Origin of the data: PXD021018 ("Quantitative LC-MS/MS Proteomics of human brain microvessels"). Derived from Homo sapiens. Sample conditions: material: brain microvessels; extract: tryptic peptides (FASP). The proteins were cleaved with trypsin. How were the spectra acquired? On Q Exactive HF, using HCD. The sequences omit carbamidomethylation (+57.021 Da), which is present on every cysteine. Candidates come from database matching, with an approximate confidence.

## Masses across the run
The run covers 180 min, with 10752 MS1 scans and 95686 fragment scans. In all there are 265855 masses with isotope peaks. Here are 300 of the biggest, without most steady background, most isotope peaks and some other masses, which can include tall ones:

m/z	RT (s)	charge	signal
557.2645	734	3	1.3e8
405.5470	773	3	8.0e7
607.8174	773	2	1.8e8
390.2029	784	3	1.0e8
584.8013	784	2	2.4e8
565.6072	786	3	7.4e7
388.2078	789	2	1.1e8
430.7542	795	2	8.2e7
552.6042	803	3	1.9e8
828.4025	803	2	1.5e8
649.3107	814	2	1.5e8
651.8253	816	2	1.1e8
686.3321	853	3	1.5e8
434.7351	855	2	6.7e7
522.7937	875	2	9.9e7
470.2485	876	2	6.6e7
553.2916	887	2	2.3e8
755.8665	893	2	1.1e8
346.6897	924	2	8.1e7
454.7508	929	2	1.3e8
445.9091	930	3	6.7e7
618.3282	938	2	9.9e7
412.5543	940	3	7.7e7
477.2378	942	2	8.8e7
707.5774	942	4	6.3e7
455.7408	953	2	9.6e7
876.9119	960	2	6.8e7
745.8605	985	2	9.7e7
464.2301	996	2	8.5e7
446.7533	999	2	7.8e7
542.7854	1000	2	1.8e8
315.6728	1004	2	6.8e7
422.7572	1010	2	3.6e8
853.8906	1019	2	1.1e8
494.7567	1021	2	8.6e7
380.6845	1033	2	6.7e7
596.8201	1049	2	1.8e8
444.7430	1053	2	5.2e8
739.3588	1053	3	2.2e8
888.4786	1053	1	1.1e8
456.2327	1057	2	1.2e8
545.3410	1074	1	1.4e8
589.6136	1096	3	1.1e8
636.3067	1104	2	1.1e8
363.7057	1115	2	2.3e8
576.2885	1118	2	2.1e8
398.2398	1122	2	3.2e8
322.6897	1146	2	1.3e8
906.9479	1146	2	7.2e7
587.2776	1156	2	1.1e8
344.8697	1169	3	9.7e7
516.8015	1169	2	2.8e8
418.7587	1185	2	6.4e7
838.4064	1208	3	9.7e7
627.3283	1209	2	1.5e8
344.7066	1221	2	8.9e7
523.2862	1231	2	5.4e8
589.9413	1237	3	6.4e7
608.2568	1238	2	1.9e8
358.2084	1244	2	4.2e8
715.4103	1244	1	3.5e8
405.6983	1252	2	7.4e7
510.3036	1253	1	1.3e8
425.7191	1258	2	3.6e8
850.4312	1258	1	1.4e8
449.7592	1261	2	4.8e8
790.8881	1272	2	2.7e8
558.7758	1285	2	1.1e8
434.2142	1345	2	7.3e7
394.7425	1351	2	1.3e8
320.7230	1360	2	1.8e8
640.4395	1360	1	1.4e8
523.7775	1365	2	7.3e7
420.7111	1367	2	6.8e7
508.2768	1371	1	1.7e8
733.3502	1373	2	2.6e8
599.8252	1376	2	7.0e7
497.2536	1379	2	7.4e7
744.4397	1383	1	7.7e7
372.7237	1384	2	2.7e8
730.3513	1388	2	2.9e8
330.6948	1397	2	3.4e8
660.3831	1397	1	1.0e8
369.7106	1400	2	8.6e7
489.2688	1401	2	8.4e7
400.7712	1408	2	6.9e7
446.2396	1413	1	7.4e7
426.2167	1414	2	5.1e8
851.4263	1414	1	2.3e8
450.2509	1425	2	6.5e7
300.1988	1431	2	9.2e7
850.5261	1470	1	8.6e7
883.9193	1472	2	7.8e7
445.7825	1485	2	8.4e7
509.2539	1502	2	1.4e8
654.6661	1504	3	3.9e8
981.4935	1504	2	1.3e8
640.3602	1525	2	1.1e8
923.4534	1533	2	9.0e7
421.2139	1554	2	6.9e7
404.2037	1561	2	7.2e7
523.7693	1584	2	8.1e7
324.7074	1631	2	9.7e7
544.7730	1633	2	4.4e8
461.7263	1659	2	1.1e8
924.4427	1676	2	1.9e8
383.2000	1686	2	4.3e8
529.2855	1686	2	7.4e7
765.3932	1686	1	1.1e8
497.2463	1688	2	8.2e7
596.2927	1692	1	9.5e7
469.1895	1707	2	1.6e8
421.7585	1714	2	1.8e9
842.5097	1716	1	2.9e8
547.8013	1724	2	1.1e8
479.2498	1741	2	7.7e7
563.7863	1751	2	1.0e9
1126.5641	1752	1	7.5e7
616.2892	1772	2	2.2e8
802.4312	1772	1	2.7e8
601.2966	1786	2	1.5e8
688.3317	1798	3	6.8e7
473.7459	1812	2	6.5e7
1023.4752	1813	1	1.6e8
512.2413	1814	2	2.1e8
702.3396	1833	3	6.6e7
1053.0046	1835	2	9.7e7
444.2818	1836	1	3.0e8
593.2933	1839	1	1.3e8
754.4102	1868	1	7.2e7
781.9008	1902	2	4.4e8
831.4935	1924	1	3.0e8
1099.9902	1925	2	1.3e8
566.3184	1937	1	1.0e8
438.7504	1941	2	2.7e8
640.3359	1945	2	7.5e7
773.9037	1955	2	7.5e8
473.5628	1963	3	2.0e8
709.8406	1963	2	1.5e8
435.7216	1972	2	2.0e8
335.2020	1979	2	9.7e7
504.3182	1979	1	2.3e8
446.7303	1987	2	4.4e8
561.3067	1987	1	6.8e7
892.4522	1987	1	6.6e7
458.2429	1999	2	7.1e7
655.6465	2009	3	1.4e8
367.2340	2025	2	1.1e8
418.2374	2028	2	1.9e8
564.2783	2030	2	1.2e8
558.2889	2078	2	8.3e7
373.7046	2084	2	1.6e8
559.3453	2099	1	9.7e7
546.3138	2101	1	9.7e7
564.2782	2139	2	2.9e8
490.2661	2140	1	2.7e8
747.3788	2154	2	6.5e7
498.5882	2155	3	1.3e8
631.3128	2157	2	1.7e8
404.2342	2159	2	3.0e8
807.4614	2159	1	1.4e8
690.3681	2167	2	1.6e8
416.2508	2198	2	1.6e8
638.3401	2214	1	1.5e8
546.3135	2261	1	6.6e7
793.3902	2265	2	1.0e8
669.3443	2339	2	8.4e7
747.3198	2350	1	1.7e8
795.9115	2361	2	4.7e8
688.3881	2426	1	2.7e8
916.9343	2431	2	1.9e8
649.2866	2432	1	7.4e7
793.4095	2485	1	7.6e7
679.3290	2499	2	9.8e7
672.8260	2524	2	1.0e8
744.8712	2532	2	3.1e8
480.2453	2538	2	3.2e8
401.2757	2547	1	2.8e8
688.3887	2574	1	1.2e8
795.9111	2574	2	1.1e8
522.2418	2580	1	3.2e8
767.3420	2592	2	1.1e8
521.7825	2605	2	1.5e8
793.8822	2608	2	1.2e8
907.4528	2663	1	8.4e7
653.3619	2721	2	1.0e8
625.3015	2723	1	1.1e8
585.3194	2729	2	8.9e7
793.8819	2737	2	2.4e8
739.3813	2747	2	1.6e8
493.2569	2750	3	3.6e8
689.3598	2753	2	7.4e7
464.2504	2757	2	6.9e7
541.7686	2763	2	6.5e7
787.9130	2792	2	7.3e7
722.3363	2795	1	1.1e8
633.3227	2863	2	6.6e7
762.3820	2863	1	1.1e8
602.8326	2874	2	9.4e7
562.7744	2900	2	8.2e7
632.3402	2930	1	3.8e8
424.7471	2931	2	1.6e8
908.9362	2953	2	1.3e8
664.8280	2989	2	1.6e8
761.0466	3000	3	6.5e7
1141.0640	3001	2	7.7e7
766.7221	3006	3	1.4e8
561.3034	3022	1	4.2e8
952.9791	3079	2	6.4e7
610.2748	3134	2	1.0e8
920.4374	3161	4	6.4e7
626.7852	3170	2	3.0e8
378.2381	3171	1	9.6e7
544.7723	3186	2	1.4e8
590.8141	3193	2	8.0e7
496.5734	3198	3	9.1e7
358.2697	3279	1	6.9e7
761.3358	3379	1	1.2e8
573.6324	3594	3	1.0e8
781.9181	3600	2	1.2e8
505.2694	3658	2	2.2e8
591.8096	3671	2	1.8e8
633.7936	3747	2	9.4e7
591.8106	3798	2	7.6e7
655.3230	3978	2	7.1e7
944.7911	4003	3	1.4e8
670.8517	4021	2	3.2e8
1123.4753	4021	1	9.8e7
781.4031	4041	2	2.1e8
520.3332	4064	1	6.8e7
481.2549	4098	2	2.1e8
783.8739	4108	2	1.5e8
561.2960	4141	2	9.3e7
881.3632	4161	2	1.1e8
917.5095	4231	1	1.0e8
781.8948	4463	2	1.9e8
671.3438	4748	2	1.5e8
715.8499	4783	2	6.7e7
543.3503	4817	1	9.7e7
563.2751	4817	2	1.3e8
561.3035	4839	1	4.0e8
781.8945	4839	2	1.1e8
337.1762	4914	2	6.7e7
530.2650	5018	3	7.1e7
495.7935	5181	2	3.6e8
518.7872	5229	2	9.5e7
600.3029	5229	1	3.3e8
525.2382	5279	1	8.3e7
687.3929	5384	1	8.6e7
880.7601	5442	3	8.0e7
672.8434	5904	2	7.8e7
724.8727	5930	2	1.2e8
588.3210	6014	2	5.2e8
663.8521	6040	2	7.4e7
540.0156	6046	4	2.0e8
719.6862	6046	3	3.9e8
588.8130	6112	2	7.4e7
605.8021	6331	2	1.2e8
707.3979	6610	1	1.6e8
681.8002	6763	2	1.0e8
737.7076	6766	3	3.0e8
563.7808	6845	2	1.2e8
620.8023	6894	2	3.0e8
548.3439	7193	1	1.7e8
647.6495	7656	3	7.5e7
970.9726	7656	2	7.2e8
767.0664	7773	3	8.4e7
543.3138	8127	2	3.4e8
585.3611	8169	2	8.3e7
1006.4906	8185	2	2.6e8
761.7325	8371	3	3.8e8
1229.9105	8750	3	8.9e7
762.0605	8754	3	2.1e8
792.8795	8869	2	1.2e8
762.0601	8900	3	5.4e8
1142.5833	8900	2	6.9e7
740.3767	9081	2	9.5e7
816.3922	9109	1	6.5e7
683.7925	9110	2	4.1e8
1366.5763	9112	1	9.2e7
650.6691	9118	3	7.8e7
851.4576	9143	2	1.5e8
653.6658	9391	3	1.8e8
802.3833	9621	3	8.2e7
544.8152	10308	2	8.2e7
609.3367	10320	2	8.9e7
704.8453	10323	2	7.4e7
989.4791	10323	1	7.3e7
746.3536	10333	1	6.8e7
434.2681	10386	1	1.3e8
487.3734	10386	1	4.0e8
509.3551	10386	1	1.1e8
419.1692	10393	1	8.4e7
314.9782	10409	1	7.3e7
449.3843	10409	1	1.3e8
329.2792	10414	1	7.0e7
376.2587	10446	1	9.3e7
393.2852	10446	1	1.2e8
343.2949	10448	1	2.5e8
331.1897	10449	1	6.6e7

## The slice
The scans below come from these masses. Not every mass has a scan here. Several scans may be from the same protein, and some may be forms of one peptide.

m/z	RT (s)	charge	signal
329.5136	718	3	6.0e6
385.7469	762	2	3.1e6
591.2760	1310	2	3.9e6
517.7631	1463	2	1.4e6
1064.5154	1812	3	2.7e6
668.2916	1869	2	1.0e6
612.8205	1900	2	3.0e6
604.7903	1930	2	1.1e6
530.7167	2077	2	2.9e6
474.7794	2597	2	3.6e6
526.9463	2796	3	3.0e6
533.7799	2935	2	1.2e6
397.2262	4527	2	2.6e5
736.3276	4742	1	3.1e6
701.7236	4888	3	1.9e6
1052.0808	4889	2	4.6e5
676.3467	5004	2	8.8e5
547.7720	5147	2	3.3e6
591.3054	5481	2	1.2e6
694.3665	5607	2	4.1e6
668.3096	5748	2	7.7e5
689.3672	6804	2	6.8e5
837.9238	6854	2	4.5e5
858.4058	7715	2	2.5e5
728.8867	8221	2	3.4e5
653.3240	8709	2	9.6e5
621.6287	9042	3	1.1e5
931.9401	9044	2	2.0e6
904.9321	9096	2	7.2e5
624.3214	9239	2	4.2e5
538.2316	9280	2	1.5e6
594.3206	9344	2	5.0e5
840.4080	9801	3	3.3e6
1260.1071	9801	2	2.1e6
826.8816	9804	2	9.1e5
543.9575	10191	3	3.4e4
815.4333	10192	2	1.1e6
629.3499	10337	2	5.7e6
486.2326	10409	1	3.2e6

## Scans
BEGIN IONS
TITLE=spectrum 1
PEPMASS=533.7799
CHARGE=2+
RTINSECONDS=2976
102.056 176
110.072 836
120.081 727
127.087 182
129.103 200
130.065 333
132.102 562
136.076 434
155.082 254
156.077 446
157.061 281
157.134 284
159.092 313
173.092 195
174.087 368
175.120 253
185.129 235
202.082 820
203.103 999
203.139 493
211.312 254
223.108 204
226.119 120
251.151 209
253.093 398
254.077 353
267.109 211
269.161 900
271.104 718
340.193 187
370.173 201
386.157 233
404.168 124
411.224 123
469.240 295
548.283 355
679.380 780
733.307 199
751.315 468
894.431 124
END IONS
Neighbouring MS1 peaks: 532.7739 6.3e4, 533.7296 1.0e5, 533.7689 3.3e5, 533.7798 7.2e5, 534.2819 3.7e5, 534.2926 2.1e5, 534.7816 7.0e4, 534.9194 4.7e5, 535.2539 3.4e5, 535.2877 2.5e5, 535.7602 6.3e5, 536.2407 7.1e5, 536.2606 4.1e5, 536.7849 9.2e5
Best match: NSSVPLAEHL
How sure: secure
Labelled peaks:
269.161,y2
110.072,Imm-H
202.082,b2
679.380,y6
271.104,b3-18
132.102,y1
174.087,a2
548.283,internal-PLAEH
469.240,y4
251.151,y2-18
370.173,b4-18
340.193,y6^2+
102.056,Imm-E
411.224,internal-PLAE

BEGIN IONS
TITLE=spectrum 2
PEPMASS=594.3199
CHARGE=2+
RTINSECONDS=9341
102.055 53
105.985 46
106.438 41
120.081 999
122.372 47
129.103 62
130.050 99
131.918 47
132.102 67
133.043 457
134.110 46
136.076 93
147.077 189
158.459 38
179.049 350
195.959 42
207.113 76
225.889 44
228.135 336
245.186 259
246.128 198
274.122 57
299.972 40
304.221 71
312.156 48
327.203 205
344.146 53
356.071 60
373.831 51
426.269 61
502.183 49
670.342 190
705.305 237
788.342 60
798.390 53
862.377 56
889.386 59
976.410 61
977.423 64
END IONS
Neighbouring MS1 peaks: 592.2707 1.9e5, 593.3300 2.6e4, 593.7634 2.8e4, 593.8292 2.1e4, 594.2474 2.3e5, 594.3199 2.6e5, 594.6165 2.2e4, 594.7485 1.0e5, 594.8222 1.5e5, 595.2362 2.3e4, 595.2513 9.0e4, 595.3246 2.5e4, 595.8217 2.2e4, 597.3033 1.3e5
Best match: VQVVEDICLL
How sure: secure
Labelled peaks:
133.043,Imm-C(cam)
228.135,b2
245.186,y2
327.203,b3
670.342,b6
132.102,y1
426.269,b4
102.055,Imm-E
344.146,internal-VED

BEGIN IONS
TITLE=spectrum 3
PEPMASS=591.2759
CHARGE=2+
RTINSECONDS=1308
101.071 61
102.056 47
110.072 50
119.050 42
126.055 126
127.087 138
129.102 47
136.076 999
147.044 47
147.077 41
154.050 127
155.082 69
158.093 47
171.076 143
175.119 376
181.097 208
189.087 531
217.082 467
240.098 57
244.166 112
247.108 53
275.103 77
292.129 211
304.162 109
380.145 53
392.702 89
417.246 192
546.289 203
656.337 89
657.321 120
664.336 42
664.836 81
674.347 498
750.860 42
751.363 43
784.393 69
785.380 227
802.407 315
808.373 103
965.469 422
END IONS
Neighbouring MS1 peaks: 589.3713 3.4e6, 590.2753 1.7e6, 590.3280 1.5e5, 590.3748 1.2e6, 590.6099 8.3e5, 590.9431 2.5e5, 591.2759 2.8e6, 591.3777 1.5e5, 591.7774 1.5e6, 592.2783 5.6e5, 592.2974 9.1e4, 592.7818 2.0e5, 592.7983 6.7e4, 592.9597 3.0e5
Best match: SEYQQELER
How sure: secure
Labelled peaks:
136.076,Imm-Y
189.087,a2
674.347,y5
217.082,b2
965.469,y7
175.119,y1
802.407,y6
785.380,y6-17
292.129,internal-YQ
546.289,y4
417.246,y3
657.321,y5-17
304.162,y2
656.337,y5-18
392.702,y6-18^2+
784.393,y6-18
101.071,Imm-Q
380.145,b3
102.056,Imm-E
158.093,y1-17

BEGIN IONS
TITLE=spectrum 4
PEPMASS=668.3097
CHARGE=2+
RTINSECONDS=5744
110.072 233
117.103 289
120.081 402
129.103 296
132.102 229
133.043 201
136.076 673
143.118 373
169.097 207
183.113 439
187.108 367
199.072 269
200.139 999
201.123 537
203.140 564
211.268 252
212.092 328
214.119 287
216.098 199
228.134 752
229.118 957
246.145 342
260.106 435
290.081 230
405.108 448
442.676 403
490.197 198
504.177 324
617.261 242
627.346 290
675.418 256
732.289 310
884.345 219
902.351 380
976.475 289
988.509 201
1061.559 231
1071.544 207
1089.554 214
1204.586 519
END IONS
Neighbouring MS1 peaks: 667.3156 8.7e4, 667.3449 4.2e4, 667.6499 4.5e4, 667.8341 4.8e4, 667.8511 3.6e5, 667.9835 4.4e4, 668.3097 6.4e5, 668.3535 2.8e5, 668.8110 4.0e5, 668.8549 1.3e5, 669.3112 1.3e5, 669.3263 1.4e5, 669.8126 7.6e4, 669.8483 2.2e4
Best match: VCEDLDTSVNLA
How sure: probable
Labelled peaks:
203.140,y2
260.106,b2
902.351,b8-18
504.177,b4
732.289,b6
617.261,b5
133.043,Imm-C(cam)

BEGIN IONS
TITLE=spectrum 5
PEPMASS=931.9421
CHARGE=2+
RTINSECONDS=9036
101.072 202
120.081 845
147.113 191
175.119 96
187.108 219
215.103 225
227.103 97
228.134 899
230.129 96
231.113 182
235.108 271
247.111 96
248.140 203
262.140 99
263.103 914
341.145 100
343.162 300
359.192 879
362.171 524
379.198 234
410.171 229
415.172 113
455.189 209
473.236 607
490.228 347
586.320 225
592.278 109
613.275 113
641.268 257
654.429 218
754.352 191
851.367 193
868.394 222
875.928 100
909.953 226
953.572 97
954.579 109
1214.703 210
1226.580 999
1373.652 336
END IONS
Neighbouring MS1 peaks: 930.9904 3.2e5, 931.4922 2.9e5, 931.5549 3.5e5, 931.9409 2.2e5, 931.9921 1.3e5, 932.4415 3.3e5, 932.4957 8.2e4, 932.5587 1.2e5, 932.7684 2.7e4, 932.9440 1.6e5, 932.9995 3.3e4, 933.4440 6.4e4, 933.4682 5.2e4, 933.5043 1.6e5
Best match: FDVQFPENNWINPDK
How sure: secure
Labelled peaks:
1226.580,y10
263.103,b2
228.134,internal-VQ
359.192,y3
120.081,Imm-F
473.236,y4
362.171,b3
490.228,b4
1373.652,y11
343.162,internal-DVQ
235.108,a2
641.268,internal-PENNW
215.103,internal-DV
586.320,y5
187.108,internal-DV-28
455.189,internal-PENN
101.072,Imm-Q
147.113,y1
754.352,internal-PENNWI
415.172,internal-NNW
341.145,internal-PEN
262.140,y2
227.103,internal-PE

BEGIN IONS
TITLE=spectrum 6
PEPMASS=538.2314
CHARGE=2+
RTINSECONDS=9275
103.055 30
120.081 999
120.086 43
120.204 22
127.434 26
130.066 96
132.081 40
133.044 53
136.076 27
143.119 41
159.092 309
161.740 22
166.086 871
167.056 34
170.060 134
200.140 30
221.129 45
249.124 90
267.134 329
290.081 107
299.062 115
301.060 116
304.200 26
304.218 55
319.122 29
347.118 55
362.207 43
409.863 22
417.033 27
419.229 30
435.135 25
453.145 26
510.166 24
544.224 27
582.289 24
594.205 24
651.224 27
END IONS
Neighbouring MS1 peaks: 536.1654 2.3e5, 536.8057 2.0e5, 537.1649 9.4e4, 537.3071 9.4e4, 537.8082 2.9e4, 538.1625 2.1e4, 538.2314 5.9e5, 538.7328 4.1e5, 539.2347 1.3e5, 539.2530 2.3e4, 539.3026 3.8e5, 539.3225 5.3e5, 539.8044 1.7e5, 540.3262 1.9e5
Best match: WCEYGLTF
How sure: outside chance
Labelled peaks:
120.081,Imm-F
166.086,y1
267.134,y2
159.092,Imm-W
290.081,internal-CE
249.124,y2-18
347.118,b2
133.044,Imm-C(cam)
362.207,y3-18
419.229,y4-18
319.122,a2
136.076,Imm-Y
453.145,internal-CEY
435.135,internal-CEY-18
582.289,y5-18
510.166,internal-CEYG

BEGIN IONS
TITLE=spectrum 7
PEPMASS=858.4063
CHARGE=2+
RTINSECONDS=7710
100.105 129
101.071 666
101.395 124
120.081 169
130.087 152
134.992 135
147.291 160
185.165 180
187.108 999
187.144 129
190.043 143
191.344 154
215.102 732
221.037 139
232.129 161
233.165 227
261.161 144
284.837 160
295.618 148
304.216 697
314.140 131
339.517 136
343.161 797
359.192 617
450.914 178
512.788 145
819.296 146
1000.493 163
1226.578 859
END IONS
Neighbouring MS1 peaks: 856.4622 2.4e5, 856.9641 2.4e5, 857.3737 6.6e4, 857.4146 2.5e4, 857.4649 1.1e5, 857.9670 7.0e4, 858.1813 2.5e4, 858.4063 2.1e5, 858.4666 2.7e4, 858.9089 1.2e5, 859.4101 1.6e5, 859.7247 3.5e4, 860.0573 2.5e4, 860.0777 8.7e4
Against scan 5, this peptide measures about 147.07 Da lighter. Recurring here: that scan's y3 and y10. Shifted by that mass: scan 5's b3 to 215.102 (b2 here), b4 to 343.161 (b3 here).
Best match: DVQFPENNWINPDK
How sure: probable
Labelled peaks:
187.108,a2
1226.578,y10
343.161,b3
215.102,b2
101.071,Imm-Q
359.192,y3
120.081,Imm-F
130.087,y1-17

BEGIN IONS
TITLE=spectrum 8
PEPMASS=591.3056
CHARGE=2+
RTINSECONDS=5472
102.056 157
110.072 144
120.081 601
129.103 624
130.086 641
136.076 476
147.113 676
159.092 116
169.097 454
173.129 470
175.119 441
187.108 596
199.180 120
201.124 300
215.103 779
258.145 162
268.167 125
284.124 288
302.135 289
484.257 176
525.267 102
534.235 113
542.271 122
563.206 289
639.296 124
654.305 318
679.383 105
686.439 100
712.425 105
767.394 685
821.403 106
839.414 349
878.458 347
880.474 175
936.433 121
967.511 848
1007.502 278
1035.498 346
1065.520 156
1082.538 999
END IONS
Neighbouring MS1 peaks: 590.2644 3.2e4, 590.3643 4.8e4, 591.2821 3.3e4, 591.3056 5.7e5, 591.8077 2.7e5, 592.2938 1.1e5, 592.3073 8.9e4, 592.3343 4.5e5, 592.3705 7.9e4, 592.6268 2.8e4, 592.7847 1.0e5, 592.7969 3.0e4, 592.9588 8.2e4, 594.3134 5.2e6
Best match: VDSLLENLEK with a sodium ion in place of a proton (+21.982 Da) (unlocalised)
How sure: probable
Labelled peaks:
1082.538,y9
967.511,y8
215.103,b2
767.394,y6
147.113,y1
130.086,y1-17
129.103,y1-18
187.108,a2
173.129,internal-SL-28
1035.498,b9
654.305,y5
201.124,internal-SL
302.135,b3
284.124,b3-18
1007.502,a9
484.257,y8^2+
880.474,y7
102.056,Imm-E
1065.520,y9-17
525.267,y4

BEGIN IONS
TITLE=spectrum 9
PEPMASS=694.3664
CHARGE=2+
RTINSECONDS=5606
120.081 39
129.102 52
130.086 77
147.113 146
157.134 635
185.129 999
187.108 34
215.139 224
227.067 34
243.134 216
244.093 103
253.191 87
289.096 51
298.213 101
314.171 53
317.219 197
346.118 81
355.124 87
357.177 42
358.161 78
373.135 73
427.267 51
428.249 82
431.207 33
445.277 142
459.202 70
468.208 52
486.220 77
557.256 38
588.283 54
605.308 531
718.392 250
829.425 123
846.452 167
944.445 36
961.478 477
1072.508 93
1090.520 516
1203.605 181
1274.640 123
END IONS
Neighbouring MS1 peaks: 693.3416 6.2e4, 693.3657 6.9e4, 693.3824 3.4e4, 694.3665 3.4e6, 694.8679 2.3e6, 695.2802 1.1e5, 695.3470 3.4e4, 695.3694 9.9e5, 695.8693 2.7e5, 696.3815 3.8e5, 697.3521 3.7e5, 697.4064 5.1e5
Best match: IAIEDQICQGLK
How sure: secure
Labelled peaks:
185.129,b2
157.134,a2
605.308,y5
1090.520,y9
961.478,y8
718.392,y6
215.139,internal-IE-28
243.134,internal-IE
317.219,y3
1203.605,y10
846.452,y7
147.113,y1
445.277,y4
829.425,y7-17
1274.640,y11
244.093,internal-DQ
298.213,b3
1072.508,y9-18
355.124,internal-EDQ-18
428.249,y4-17
346.118,internal-CQG
358.161,internal-IED
486.220,internal-IEDQ
130.086,y1-17
373.135,internal-EDQ
459.202,internal-ICQG
588.283,y5-17
314.171,internal-AIE
129.102,y1-18
427.267,y4-18
289.096,internal-CQ
357.177,internal-DQI
944.445,y8-17

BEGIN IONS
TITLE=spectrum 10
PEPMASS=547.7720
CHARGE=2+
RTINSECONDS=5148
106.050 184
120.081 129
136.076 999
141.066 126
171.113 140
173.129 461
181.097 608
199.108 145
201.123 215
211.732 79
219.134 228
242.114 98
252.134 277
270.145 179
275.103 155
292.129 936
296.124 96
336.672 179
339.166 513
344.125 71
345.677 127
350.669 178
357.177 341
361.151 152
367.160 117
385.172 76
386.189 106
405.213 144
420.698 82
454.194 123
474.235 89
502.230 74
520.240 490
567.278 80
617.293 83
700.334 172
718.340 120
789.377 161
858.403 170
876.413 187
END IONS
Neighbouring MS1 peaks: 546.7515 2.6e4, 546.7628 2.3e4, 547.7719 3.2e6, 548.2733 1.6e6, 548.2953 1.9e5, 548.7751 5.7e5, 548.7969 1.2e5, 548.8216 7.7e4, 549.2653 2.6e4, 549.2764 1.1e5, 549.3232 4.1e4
Best match: YQLDPTASIS
How sure: secure
Labelled peaks:
136.076,Imm-Y
292.129,b2
181.097,internal-PT-18
520.240,b4
357.177,internal-QLD
252.134,internal-PTA-18
219.134,y2
201.123,y2-18
876.413,b8
106.050,y1
270.145,internal-PTA
700.334,b6-18
858.403,b8-18
789.377,b7
275.103,b2-17
199.108,internal-PT
405.213,b3
171.113,internal-PT-28
718.340,b6
617.293,b5
385.172,internal-DPTA
502.230,b4-18

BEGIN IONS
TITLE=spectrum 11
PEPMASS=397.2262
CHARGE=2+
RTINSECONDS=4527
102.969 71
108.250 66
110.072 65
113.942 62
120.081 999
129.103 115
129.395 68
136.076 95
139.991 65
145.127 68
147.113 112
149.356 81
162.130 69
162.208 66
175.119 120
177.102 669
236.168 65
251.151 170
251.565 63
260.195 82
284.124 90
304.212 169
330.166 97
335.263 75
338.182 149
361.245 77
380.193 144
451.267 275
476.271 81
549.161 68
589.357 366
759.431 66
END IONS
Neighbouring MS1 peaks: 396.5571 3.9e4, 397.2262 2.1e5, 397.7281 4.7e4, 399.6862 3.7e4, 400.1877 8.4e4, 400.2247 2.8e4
Best match: GFLDTLK
How sure: secure
Labelled peaks:
120.081,Imm-F
177.102,a2
589.357,y5
129.103,y1-18
147.113,y1
330.166,internal-LDT
260.195,y2
476.271,y4
361.245,y3

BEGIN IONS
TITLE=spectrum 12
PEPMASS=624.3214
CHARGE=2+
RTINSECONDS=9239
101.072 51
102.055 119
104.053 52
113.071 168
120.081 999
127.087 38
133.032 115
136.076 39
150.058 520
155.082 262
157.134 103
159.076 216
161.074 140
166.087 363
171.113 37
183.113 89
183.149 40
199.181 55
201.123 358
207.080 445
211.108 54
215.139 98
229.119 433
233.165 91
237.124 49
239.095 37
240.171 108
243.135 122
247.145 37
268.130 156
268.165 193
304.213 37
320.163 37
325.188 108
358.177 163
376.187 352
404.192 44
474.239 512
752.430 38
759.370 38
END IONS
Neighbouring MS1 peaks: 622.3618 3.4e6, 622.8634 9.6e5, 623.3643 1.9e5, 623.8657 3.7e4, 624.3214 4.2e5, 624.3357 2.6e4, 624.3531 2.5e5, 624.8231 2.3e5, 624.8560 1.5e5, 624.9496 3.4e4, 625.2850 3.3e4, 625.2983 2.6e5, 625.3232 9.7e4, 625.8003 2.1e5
Best match: EVFLPSTPGLGM
How sure: secure
Labelled peaks:
120.081,Imm-F
150.058,y1
474.239,y5
207.080,y2
229.119,b2
201.123,a2
376.187,b3
155.082,internal-PG
268.165,internal-PGL
358.177,b3-18
102.055,a1
325.188,internal-PGLG
211.108,b2-18
104.053,Imm-M
759.370,y8
127.087,internal-PG-28
320.163,y3
247.145,internal-VF
171.113,internal-GL

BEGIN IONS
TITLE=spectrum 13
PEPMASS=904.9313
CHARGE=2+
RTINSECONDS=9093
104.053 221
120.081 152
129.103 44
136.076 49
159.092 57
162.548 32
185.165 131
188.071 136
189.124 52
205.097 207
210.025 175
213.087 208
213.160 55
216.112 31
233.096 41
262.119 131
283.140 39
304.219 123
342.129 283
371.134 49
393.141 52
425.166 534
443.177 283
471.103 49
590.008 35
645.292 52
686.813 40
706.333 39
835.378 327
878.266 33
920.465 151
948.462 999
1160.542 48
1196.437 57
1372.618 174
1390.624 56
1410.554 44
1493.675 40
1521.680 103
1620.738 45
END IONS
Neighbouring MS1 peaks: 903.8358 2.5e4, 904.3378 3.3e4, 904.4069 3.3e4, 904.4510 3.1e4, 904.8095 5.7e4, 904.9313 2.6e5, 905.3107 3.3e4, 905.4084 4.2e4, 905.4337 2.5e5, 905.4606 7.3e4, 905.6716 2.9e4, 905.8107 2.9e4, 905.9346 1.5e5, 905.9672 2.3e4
Best match: RCFIEEIPDETMVIG
How sure: secure
Labelled peaks:
948.462,b7
835.378,b6
342.129,internal-PDE
443.177,internal-PDET
104.053,Imm-M
213.087,internal-PD
1372.618,b11-18
120.081,Imm-F
920.465,a7
185.165,internal-VI-28
1521.680,b12
1390.624,b11
213.160,internal-VI
189.124,y2
645.292,b10^2+
1160.542,b9
1620.738,b13
233.096,internal-TM
686.813,b11-18^2+
1493.675,a12
706.333,b5

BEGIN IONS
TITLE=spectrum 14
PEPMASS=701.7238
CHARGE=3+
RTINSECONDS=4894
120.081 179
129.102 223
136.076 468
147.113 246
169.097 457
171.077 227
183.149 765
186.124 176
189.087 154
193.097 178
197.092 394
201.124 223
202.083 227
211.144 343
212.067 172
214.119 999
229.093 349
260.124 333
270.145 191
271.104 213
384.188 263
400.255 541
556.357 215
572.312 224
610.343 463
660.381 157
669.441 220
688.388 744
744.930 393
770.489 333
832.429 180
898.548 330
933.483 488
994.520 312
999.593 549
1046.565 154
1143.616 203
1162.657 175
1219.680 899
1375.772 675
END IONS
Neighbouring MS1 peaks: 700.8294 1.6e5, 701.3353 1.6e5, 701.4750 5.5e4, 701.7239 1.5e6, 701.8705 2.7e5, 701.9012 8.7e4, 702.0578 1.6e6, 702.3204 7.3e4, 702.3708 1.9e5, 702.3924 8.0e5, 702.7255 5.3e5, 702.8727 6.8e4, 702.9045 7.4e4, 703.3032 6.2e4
Best match: VNNSSLIGVGYTQTLRPGVK
How sure: secure
Labelled peaks:
214.119,b2
1219.680,y11
688.388,y13^2+
1375.772,y13
999.593,y9
400.255,y4
136.076,Imm-Y
610.343,y11^2+
197.092,b2-17
744.930,y14^2+
229.093,internal-NN
770.489,y7
898.548,y8
147.113,y1
202.083,internal-NS
201.124,internal-SL
129.102,y1-18
669.441,y6
556.357,y5
186.124,a2
1162.657,y10

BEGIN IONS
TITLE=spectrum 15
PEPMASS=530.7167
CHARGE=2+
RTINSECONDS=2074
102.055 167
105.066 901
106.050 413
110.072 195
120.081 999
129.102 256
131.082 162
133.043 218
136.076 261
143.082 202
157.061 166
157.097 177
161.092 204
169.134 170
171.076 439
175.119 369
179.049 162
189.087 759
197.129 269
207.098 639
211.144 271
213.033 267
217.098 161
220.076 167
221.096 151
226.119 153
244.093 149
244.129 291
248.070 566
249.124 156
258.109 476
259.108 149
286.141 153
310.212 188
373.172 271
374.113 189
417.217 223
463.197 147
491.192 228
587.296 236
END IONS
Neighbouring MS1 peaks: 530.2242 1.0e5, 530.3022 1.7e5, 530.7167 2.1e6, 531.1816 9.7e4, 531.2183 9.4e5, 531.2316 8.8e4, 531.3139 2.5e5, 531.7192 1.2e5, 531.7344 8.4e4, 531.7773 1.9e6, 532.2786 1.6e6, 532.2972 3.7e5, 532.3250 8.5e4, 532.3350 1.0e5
Best match: SCSGVEFSTS
How sure: favoured
Labelled peaks:
120.081,Imm-F
189.087,y2-18
207.098,y2
248.070,b2
106.050,y1
244.129,internal-SGV
373.172,internal-SGVE
491.192,b5
133.043,Imm-C(cam)
374.113,b4-18
102.055,Imm-E
220.076,a2
286.141,internal-GVE
226.119,internal-SGV-18
463.197,a5

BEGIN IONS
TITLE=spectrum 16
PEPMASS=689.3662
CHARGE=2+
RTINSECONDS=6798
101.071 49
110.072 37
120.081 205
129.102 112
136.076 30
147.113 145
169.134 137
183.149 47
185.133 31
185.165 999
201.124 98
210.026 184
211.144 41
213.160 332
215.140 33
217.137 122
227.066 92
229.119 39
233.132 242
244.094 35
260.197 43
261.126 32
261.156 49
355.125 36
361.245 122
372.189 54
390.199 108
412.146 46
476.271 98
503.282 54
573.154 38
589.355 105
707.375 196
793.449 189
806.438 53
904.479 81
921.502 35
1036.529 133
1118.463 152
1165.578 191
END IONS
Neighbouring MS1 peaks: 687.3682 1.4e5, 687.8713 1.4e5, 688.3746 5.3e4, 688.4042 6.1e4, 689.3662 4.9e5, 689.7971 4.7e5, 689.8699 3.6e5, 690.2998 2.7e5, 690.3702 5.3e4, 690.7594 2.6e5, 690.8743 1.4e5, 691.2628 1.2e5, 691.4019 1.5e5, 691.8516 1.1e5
Against scan 11, this peptide measures about 584.28 Da heavier. The peaks in common include that scan's y1, y2, y3, y4 and y5.
Best match: LVEDQGFLDTLK
How sure: secure
Labelled peaks:
185.165,a2
213.160,b2
120.081,Imm-F
1165.578,y10
793.449,y7
147.113,y1
1036.529,y9
361.245,y3
129.102,y1-18
589.355,y5
476.271,y4
201.124,internal-VE-28
904.479,y8-17
101.071,Imm-Q
260.197,y2
229.119,internal-VE
921.502,y8
244.094,internal-DQ
215.140,internal-TL

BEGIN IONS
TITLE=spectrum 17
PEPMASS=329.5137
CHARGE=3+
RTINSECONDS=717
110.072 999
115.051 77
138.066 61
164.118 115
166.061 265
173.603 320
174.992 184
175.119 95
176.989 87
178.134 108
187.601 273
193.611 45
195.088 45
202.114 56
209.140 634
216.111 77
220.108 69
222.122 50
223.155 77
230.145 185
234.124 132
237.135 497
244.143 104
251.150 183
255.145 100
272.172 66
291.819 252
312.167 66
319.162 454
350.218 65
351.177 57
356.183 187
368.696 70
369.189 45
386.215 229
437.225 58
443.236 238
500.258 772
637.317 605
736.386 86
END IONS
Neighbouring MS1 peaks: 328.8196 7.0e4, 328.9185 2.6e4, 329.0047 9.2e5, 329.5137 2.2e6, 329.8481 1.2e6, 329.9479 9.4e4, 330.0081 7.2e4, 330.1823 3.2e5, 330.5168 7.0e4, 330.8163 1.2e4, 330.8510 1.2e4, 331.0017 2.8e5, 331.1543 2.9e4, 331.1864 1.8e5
Best match: LTELSGNPR
How sure: probable
Labelled peaks:
291.819,y8^3+
443.236,y4
386.215,y3
255.145,y2-17
175.119,y1
272.172,y2
437.225,y8^2+
222.122,y4^2+
369.189,y3-17
193.611,y3^2+

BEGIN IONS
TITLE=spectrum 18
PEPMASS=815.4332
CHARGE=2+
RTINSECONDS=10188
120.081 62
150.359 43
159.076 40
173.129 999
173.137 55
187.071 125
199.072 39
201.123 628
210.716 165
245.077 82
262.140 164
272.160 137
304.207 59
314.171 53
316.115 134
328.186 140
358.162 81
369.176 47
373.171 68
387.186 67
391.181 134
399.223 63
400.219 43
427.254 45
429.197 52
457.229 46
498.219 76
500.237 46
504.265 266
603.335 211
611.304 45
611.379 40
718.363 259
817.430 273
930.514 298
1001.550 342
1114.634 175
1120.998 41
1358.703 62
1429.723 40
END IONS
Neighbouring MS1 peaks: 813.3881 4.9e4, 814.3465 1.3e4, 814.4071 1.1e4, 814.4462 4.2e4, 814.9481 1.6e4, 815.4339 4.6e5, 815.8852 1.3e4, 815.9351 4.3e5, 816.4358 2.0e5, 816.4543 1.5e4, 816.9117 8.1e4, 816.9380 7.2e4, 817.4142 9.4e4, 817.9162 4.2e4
Best match: SLADELALVDVLEDK
How sure: secure
Labelled peaks:
173.129,a2
201.123,b2
1001.550,y9
930.514,y8
817.430,y7
504.265,y4
718.363,y6
603.335,y5
1114.634,y10
262.140,y2
328.186,internal-LVD
272.160,b3
391.181,y3
316.115,internal-ADE
187.071,internal-AD
245.077,internal-DE
358.162,internal-DEL
498.219,b5-18
373.171,y3-18
387.186,b4
399.223,internal-ALVD
1358.703,y12
314.171,internal-ELA
429.197,internal-LADE
369.176,b4-18
457.229,internal-DVLE
611.304,b6-18
427.254,internal-ELAL
159.076,internal-AD-28

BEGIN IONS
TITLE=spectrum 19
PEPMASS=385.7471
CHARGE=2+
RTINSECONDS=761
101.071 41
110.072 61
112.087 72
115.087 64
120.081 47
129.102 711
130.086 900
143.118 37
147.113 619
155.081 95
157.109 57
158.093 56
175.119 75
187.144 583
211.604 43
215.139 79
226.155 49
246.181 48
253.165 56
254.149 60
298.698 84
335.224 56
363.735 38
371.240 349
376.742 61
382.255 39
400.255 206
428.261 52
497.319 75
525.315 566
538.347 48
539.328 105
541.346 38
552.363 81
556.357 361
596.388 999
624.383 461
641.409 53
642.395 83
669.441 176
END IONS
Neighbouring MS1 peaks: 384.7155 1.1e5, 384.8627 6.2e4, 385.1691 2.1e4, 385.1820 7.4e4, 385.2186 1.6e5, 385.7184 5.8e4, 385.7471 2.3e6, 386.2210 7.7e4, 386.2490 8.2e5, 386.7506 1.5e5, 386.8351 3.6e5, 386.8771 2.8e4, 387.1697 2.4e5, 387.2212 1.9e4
Against scan 14, this peptide measures about 1332.67 Da lighter. Shared peaks include scan 14's y1, y4, y5 and y6.
Best match: TLRPGVK
How sure: secure
Labelled peaks:
596.388,a6
130.086,y1-17
129.102,y1-18
147.113,y1
187.144,a2
525.315,b5
624.383,b6
556.357,y5
371.240,b3
400.255,y4
669.441,y6
539.328,y5-17
155.081,internal-PG
215.139,b2
497.319,a5
112.087,Imm-R-17
376.742,p-18^2+
254.149,internal-PGV
335.224,y6^2+
246.181,y2

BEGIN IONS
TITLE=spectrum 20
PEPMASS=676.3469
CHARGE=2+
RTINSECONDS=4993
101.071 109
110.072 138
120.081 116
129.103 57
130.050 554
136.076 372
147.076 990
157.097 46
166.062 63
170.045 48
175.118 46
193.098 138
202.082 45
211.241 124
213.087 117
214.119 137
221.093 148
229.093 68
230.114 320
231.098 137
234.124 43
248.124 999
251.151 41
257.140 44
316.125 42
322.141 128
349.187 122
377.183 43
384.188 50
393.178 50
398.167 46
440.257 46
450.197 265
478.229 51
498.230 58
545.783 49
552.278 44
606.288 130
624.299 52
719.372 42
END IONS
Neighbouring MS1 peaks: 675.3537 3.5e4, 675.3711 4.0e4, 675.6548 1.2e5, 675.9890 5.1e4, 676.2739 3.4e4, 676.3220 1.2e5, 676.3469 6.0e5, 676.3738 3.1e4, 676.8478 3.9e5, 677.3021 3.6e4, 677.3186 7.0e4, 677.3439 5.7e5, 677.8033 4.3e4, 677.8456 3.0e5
Compared with scan 14, this peptide measures about 751.47 Da lighter. Recurring here: that scan's b2. Moved by the same mass: scan 14's y8 to 147.076 (y1 here), y9 to 248.124 (y2 here), y13 to 624.299 (y6 here).
Best match: VNNSSLIGVGYTQ
How sure: favoured
Labelled peaks:
248.124,y2
147.076,y1
130.050,y1-17
136.076,Imm-Y
230.114,y2-18
450.197,y4-18
221.093,internal-GY
193.098,internal-GY-28
231.098,y2-17
214.119,b2
606.288,y6-18
322.141,internal-GYT
101.071,Imm-Q
229.093,internal-NN
129.103,internal-GV-28
624.299,y6
393.178,y3-18
398.167,b4-17
157.097,internal-GV
202.082,internal-NS
377.183,internal-GVGY
719.372,y7-18
316.125,internal-NNS

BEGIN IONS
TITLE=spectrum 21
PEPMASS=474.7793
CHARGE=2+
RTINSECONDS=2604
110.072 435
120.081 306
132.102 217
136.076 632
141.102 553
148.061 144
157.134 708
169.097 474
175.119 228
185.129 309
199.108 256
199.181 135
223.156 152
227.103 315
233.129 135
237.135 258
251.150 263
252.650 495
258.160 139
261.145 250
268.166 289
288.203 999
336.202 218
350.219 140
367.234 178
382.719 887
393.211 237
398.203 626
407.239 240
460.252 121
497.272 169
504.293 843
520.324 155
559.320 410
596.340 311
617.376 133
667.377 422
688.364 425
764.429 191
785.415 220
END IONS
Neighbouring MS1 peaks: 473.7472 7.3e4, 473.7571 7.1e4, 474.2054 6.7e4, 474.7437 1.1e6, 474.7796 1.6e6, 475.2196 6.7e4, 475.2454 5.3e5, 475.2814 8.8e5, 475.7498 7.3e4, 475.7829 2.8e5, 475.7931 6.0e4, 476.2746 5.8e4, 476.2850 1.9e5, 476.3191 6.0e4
Best match: IAPAVVHIE
How sure: secure
Labelled peaks:
382.719,y7^2+
504.293,internal-PAVVH
157.134,a2
398.203,y3
110.072,Imm-H
667.377,y6
596.340,y5
185.129,b2
268.166,internal-PAV
261.145,y2
407.239,internal-AVVH
336.202,internal-VVH
764.429,y7
367.234,internal-PAVV
497.272,y4
148.061,y1
350.219,internal-VHI
617.376,internal-PAVVHI

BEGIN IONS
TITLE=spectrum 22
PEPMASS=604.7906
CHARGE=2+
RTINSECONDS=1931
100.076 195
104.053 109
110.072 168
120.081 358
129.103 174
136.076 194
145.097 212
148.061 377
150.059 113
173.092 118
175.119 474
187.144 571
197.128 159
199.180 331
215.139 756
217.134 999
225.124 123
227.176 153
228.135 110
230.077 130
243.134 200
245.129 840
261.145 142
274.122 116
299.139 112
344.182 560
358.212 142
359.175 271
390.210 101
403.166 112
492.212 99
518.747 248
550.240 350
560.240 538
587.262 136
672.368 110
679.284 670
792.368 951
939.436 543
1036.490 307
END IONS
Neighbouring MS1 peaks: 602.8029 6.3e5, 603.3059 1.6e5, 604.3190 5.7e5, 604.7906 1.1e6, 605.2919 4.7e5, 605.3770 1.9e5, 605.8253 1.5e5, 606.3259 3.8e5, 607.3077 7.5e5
Best match: ATPFIECSGAR
How sure: secure
Labelled peaks:
792.368,y7
679.284,y6
939.436,y8
175.119,y1
120.081,Imm-F
550.240,y5
1036.490,y9
518.747,y9^2+
145.097,a2
358.212,internal-PFI
173.092,b2
403.166,internal-IEC
390.210,y4

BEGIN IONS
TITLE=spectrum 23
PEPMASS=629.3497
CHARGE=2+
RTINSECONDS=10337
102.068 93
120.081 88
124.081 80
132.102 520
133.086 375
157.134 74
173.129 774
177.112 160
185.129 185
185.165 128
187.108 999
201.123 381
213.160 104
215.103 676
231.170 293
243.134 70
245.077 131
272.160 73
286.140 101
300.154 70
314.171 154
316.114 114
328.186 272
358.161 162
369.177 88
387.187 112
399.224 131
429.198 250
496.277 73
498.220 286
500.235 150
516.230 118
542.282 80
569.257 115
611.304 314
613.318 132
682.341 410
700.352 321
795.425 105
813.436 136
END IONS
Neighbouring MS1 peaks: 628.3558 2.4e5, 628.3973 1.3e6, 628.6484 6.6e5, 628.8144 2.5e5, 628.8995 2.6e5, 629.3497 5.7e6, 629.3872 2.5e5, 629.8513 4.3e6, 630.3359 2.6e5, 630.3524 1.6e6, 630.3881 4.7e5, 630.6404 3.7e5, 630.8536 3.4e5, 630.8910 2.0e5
Relative to scan 18, this peptide measures about 372.17 Da lighter. The peaks in common include that scan's b2, b3 and b4. Moved by the same mass: that scan's y4 to 132.102 (y1 here), y5 to 231.170 (y2 here).
Best match: SLADELALVDVL
How sure: secure
Labelled peaks:
187.108,internal-VD-28
173.129,a2
215.103,internal-VD
132.102,y1
682.341,b7-18
201.123,b2
700.352,b7
611.304,b6-18
231.170,y2
498.220,b5-18
328.186,y3-18
429.198,internal-LADE
185.129,internal-LA
358.161,internal-DEL
314.171,internal-ELA
813.436,b8
399.224,internal-ALVD
245.077,internal-DE
516.230,b5
316.114,internal-ADE
387.187,b4
795.425,b8-18
213.160,y2-18
369.177,b4-18
157.134,internal-LA-28
272.160,b3
243.134,internal-EL
300.154,internal-LAD

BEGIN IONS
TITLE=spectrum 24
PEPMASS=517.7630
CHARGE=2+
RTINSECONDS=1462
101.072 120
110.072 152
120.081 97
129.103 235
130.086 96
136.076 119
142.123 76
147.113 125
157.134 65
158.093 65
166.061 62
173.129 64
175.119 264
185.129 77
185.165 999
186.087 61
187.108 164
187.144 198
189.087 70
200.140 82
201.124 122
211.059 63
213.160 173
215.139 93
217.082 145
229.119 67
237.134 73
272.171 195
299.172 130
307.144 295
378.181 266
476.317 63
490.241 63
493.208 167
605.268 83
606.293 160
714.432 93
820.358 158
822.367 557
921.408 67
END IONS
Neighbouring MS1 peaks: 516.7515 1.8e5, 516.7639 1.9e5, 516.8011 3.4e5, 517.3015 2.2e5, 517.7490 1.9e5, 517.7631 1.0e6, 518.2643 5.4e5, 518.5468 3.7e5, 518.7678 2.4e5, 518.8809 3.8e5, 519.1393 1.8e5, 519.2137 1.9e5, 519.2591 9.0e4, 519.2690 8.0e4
Best match: VISELDACK
How sure: secure
Labelled peaks:
185.165,a2
822.367,y7
307.144,y2
378.181,y3
129.103,y1-18
213.160,b2
493.208,y4
606.293,y5
217.082,internal-SE
147.113,y1
201.124,internal-IS
130.086,y1-17
189.087,internal-SE-28
229.119,internal-LD
173.129,internal-IS-28

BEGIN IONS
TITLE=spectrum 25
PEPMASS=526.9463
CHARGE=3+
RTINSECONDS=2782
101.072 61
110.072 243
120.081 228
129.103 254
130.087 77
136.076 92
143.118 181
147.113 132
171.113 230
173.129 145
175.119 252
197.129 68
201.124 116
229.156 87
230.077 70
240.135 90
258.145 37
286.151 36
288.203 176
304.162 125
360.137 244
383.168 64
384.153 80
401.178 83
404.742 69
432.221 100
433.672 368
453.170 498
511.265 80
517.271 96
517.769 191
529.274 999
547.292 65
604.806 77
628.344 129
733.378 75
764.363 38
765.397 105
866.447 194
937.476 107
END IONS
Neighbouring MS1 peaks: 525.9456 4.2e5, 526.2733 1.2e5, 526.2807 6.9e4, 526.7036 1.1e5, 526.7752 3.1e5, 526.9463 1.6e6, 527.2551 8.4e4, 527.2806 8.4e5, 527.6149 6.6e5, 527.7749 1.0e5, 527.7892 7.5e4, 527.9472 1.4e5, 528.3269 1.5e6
Best match: IGSLDNITHVPGGGNK
How sure: secure
Labelled peaks:
529.274,y6
129.103,y1-18
110.072,Imm-H
171.113,b2
866.447,y9
143.118,a2
173.129,internal-SL-28
147.113,y1
628.344,y7
201.124,internal-SL
765.397,y8
432.221,y5
517.271,b10-17^2+
240.135,b3-18
130.087,y1-17
604.806,y12^2+
733.378,y15^2+
230.077,internal-DN
197.129,internal-VP
547.292,y11^2+
383.168,internal-PGGGN
258.145,b3

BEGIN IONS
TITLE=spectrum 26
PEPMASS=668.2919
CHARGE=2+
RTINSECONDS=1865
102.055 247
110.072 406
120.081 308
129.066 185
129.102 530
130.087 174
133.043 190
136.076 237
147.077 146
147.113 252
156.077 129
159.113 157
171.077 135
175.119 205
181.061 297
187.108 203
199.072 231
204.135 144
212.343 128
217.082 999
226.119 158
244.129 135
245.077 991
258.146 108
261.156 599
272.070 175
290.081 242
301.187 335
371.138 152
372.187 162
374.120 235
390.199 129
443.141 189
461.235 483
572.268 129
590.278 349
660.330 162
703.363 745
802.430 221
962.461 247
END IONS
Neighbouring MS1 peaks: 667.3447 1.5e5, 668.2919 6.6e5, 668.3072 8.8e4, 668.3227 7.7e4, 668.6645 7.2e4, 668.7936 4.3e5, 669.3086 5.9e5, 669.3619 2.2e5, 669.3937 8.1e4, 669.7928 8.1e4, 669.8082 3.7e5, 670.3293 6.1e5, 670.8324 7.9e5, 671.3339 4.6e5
Best match: DEECVLEAENK
How sure: secure
Labelled peaks:
217.082,a2
245.077,b2
703.363,y6
261.156,y2
129.102,y1-18
461.235,y4
590.278,y5
147.113,y1
962.461,y8
102.055,Imm-E
290.081,internal-EC
374.120,b3
802.430,y7
133.043,Imm-C(cam)
272.070,internal-EC-18
130.087,y1-17
372.187,y3-18
244.129,y2-17
572.268,y5-18
390.199,y3

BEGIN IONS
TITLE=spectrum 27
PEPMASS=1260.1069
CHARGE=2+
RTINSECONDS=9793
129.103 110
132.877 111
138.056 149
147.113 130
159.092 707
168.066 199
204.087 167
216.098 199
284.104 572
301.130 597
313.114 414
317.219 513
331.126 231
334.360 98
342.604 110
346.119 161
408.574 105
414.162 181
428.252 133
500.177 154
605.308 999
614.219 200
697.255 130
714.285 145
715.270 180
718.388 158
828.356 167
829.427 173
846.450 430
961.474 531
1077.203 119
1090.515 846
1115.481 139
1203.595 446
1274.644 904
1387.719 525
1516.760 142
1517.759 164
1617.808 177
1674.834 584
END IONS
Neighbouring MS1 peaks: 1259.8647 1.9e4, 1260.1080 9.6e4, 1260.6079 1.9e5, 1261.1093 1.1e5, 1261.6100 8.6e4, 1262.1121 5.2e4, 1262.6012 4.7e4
Against scan 9, this peptide measures about 1131.48 Da heavier. Shared peaks include that scan's y3, y5, y6, y7, y8, y9, y10 and y11.
Best match: WNTDNTLGTEIAIEDQICQGLK
How sure: secure
Labelled peaks:
605.308,y5
1274.644,y11
1090.515,y9
159.092,Imm-W
301.130,b2
1674.834,y15
284.104,b2-17
961.474,y8
1387.719,y12
317.219,y3
1203.595,y10
846.450,y7
313.114,internal-NTD-18
331.126,internal-NTD
614.219,b5-17
216.098,internal-NT
715.270,b6-17
1617.808,y14
829.427,y7-17
828.356,b7-17
1517.759,y13 isotope
346.119,internal-CQG
718.388,y6
500.177,b4-17
714.285,b6-18
1516.760,y13
428.252,y4-17
147.113,y1
129.103,y1-18

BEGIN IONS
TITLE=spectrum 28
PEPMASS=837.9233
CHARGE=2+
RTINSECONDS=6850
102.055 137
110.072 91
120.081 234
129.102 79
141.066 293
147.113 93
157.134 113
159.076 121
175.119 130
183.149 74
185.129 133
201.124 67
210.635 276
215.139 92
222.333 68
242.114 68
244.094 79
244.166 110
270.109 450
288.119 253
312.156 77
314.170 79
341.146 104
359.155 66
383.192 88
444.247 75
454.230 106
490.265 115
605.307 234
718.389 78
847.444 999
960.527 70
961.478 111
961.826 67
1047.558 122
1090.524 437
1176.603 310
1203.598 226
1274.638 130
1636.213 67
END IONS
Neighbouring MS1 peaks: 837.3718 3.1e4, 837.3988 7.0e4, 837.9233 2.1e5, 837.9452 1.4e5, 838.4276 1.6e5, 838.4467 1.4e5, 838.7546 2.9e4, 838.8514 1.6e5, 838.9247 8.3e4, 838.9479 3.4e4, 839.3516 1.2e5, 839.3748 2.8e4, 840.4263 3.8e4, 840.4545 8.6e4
Against scan 9, the neutral mass is about 287.11 Da heavier. Recurring here: scan 9's y1, y5, y6, y8, y9, y10 and y11.
Best match: GTEIAIEDQICQGLK
How sure: secure
Labelled peaks:
270.109,b3-18
1090.524,y9
141.066,b2-18
288.119,b3
605.307,y5
1203.598,y10
102.055,Imm-E
185.129,internal-IA
1274.638,y11
159.076,b2
157.134,internal-IA-28
961.478,y8
454.230,b5-18
147.113,y1
383.192,b4-18
244.094,internal-DQ
314.170,internal-EIA
129.102,y1-18
718.389,y6

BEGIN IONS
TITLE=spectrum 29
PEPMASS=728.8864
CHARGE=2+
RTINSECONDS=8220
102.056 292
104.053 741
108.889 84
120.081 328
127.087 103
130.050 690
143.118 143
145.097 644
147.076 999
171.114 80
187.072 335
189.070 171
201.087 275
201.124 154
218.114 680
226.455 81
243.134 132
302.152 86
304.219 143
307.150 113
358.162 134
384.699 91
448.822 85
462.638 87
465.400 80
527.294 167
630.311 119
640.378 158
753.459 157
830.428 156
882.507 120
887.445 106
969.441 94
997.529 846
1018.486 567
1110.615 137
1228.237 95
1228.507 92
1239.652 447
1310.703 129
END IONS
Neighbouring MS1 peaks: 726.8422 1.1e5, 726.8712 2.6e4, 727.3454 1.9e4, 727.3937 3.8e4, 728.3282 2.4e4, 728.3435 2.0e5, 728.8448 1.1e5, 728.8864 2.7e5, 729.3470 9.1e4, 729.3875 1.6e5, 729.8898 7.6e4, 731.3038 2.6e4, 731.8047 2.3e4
Best match: RIQEIIEDLEAQ
How sure: secure
Labelled peaks:
147.076,y1
997.529,b8
130.050,y1-17
218.114,y2
1239.652,b10
102.056,Imm-E
201.087,y2-17
527.294,b4
640.378,b5
753.459,b6
1110.615,b9
358.162,internal-IED
243.134,internal-EI
1310.703,b11
882.507,b7

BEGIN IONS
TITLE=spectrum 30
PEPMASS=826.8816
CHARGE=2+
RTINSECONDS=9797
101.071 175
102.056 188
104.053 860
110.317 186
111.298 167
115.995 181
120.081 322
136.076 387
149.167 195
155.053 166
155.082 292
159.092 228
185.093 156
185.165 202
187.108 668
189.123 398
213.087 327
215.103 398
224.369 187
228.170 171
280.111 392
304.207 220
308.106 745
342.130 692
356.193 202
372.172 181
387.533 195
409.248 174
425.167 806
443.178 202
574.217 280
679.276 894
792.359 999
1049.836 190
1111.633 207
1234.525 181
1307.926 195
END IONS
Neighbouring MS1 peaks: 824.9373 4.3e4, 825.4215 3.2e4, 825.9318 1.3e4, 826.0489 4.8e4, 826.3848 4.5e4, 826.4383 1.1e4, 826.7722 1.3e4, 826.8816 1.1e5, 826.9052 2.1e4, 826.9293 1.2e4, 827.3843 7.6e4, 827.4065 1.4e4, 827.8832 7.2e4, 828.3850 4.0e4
Compared with scan 13, this peptide measures about 156.10 Da lighter. Recurring here: scan 13's y2. Moved by the same mass: scan 13's b6 to 679.276 (b5 here), b7 to 792.359 (b6 here), b11 to 1234.525 (b10 here).
Best match: CFIEEIPDETMVIG
How sure: probable
Labelled peaks:
792.359,b6
679.276,b5
104.053,Imm-M
308.106,b2
342.130,internal-PDE
189.123,y2
280.111,a2
120.081,Imm-F
574.217,internal-PDETM
443.178,internal-PDET
102.056,Imm-E
1234.525,b10

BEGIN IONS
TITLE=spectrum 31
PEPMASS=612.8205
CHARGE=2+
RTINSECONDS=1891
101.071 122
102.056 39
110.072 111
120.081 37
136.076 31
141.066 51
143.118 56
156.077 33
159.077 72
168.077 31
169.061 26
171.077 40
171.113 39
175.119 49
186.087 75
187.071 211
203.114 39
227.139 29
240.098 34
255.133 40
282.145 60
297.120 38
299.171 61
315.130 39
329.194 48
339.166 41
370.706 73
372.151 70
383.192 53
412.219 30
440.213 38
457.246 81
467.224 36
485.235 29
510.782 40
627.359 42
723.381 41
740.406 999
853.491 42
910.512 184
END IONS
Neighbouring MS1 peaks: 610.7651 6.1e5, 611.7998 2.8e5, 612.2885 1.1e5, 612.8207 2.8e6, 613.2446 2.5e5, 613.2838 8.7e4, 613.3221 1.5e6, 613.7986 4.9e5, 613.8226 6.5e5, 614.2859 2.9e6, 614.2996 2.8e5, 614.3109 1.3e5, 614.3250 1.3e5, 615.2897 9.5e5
Best match: GEQGLQGLTGHK
How sure: favoured
Labelled peaks:
740.406,y7
187.071,b2
910.512,y9
101.071,Imm-Q
110.072,Imm-H
186.087,internal-QG
370.706,y7^2+
159.077,a2
372.151,b4
299.171,internal-QGL
143.118,internal-GL-28
853.491,y8
723.381,y7-17
510.782,y10-18^2+
102.056,Imm-E
171.113,internal-GL
315.130,b3
297.120,b3-18
467.224,b5-18
485.235,b5
169.061,b2-18

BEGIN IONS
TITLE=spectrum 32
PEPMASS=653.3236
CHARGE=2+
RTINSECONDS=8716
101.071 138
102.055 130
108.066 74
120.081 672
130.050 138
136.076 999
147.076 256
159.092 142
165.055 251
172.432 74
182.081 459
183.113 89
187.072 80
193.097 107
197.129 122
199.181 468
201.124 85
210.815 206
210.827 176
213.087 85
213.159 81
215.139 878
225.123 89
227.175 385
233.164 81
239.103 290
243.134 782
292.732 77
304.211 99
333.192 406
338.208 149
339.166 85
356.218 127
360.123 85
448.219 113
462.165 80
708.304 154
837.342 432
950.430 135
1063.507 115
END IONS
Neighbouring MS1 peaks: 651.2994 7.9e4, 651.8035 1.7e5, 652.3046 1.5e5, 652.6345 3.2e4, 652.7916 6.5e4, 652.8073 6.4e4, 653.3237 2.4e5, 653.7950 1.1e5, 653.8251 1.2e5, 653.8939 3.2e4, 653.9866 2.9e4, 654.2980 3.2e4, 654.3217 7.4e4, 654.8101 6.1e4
Best match: ELLIEMEDWK
How sure: secure
Labelled peaks:
215.139,a2
243.134,b2
837.342,y6
333.192,y2
708.304,y5
338.208,b3-18
159.092,Imm-W
950.430,y7
102.055,a1
356.218,b3
1063.507,y8
448.219,y3
225.123,b2-18

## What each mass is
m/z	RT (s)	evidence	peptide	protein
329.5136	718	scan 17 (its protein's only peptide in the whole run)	LTELSGNPR	GTF2H2C (or a close relative) (rests on one peptide)
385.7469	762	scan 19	TLRPGVK	VDAC2 (or a close relative)
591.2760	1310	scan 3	SEYQQELER	ATP5PF
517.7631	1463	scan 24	VISELDACK	EMILIN2
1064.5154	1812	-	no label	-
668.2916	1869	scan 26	DEECVLEAENK	BCAP29
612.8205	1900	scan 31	GEQGLQGLTGHK (uncertain)	COL4A6, if the peptide is right
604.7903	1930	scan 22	ATPFIECSGAR	COL4A6
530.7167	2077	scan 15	SCSGVEFSTS (uncertain)	VDAC2 (or a close relative), if the peptide is right
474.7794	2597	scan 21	IAPAVVHIE	HTRA1 (or a close relative)
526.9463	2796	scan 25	IGSLDNITHVPGGGNK	MAPT
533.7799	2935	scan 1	NSSVPLAEHL	UACA
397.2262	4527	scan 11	GFLDTLK	AP1B1 (or a close relative)
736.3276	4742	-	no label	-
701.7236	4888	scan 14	VNNSSLIGVGYTQTLRPGVK	VDAC2
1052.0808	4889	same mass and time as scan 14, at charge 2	VNNSSLIGVGYTQTLRPGVK	VDAC2
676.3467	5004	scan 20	VNNSSLIGVGYTQ (uncertain)	VDAC2, if the peptide is right
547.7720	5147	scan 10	YQLDPTASIS	VDAC2
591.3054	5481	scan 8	VDSLLENLEK + a sodium ion in place of a proton (+21.982 Da) (site open)	HNRNPC (or a close relative)
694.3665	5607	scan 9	IAIEDQICQGLK	VDAC2
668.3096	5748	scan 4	VCEDLDTSVNLA	VDAC2
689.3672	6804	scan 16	LVEDQGFLDTLK	AP1B1
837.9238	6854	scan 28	GTEIAIEDQICQGLK	VDAC2
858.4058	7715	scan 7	DVQFPENNWINPDK	DNAJA2
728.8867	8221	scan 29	RIQEIIEDLEAQ	HDLBP
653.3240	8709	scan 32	ELLIEMEDWK	FGB
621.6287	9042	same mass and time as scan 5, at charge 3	FDVQFPENNWINPDK	DNAJA2
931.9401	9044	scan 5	FDVQFPENNWINPDK	DNAJA2
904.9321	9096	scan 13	RCFIEEIPDETMVIG	TMED4
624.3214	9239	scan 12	EVFLPSTPGLGM	TMED4
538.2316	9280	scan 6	WCEYGLTF (only a guess)	VDAC2, if the peptide is right
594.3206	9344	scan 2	VQVVEDICLL	EMILIN2
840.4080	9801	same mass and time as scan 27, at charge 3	WNTDNTLGTEIAIEDQICQGLK	VDAC2
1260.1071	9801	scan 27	WNTDNTLGTEIAIEDQICQGLK	VDAC2
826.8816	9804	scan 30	CFIEEIPDETMVIG	TMED4 (or a close relative)
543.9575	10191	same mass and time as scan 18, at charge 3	SLADELALVDVLEDK	LDHB
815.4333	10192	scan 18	SLADELALVDVLEDK	LDHB
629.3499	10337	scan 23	SLADELALVDVL	LDHB
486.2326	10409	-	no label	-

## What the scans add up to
- Scans 2 and 24: 2 peptides of EMILIN-2 (EMILIN2, Q9BXX0). These scans cover residues 546-555 and 681-689 of its 1053 residues.
- Scans 4, 9, 10, 14, 19, 27 and 28: 7 peptides of Non-selective voltage-gated ion channel VDAC2 (VDAC2, P45880). These scans cover residues 86-107, 209-220, 236-245 and 248-267 of its 294 residues. 1 of the peptides could also come from a close relative. Scans 6, 15 and 20 may belong here too.
- Scans 5 and 7: 2 peptides of DnaJ homolog subfamily A member 2 (DNAJA2, O60884). These scans cover residues 333-347 of its 412 residues.
- Scans 11 and 16: 2 peptides of AP-1 complex subunit beta-1 (AP1B1, Q10567). These scans cover residues 155-166 of its 949 residues. 1 of the peptides could also come from a close relative.
- Scans 12, 13 and 30: 3 peptides of Transmembrane emp24 domain-containing protein 4 (TMED4, Q7Z7H5). These scans cover residues 40-54 and 66-77 of its 227 residues. 1 of the peptides could also come from a close relative.
- Scans 18 and 23: 2 peptides of L-lactate dehydrogenase B chain (LDHB, P07195). These scans cover residues 44-58 of its 334 residues.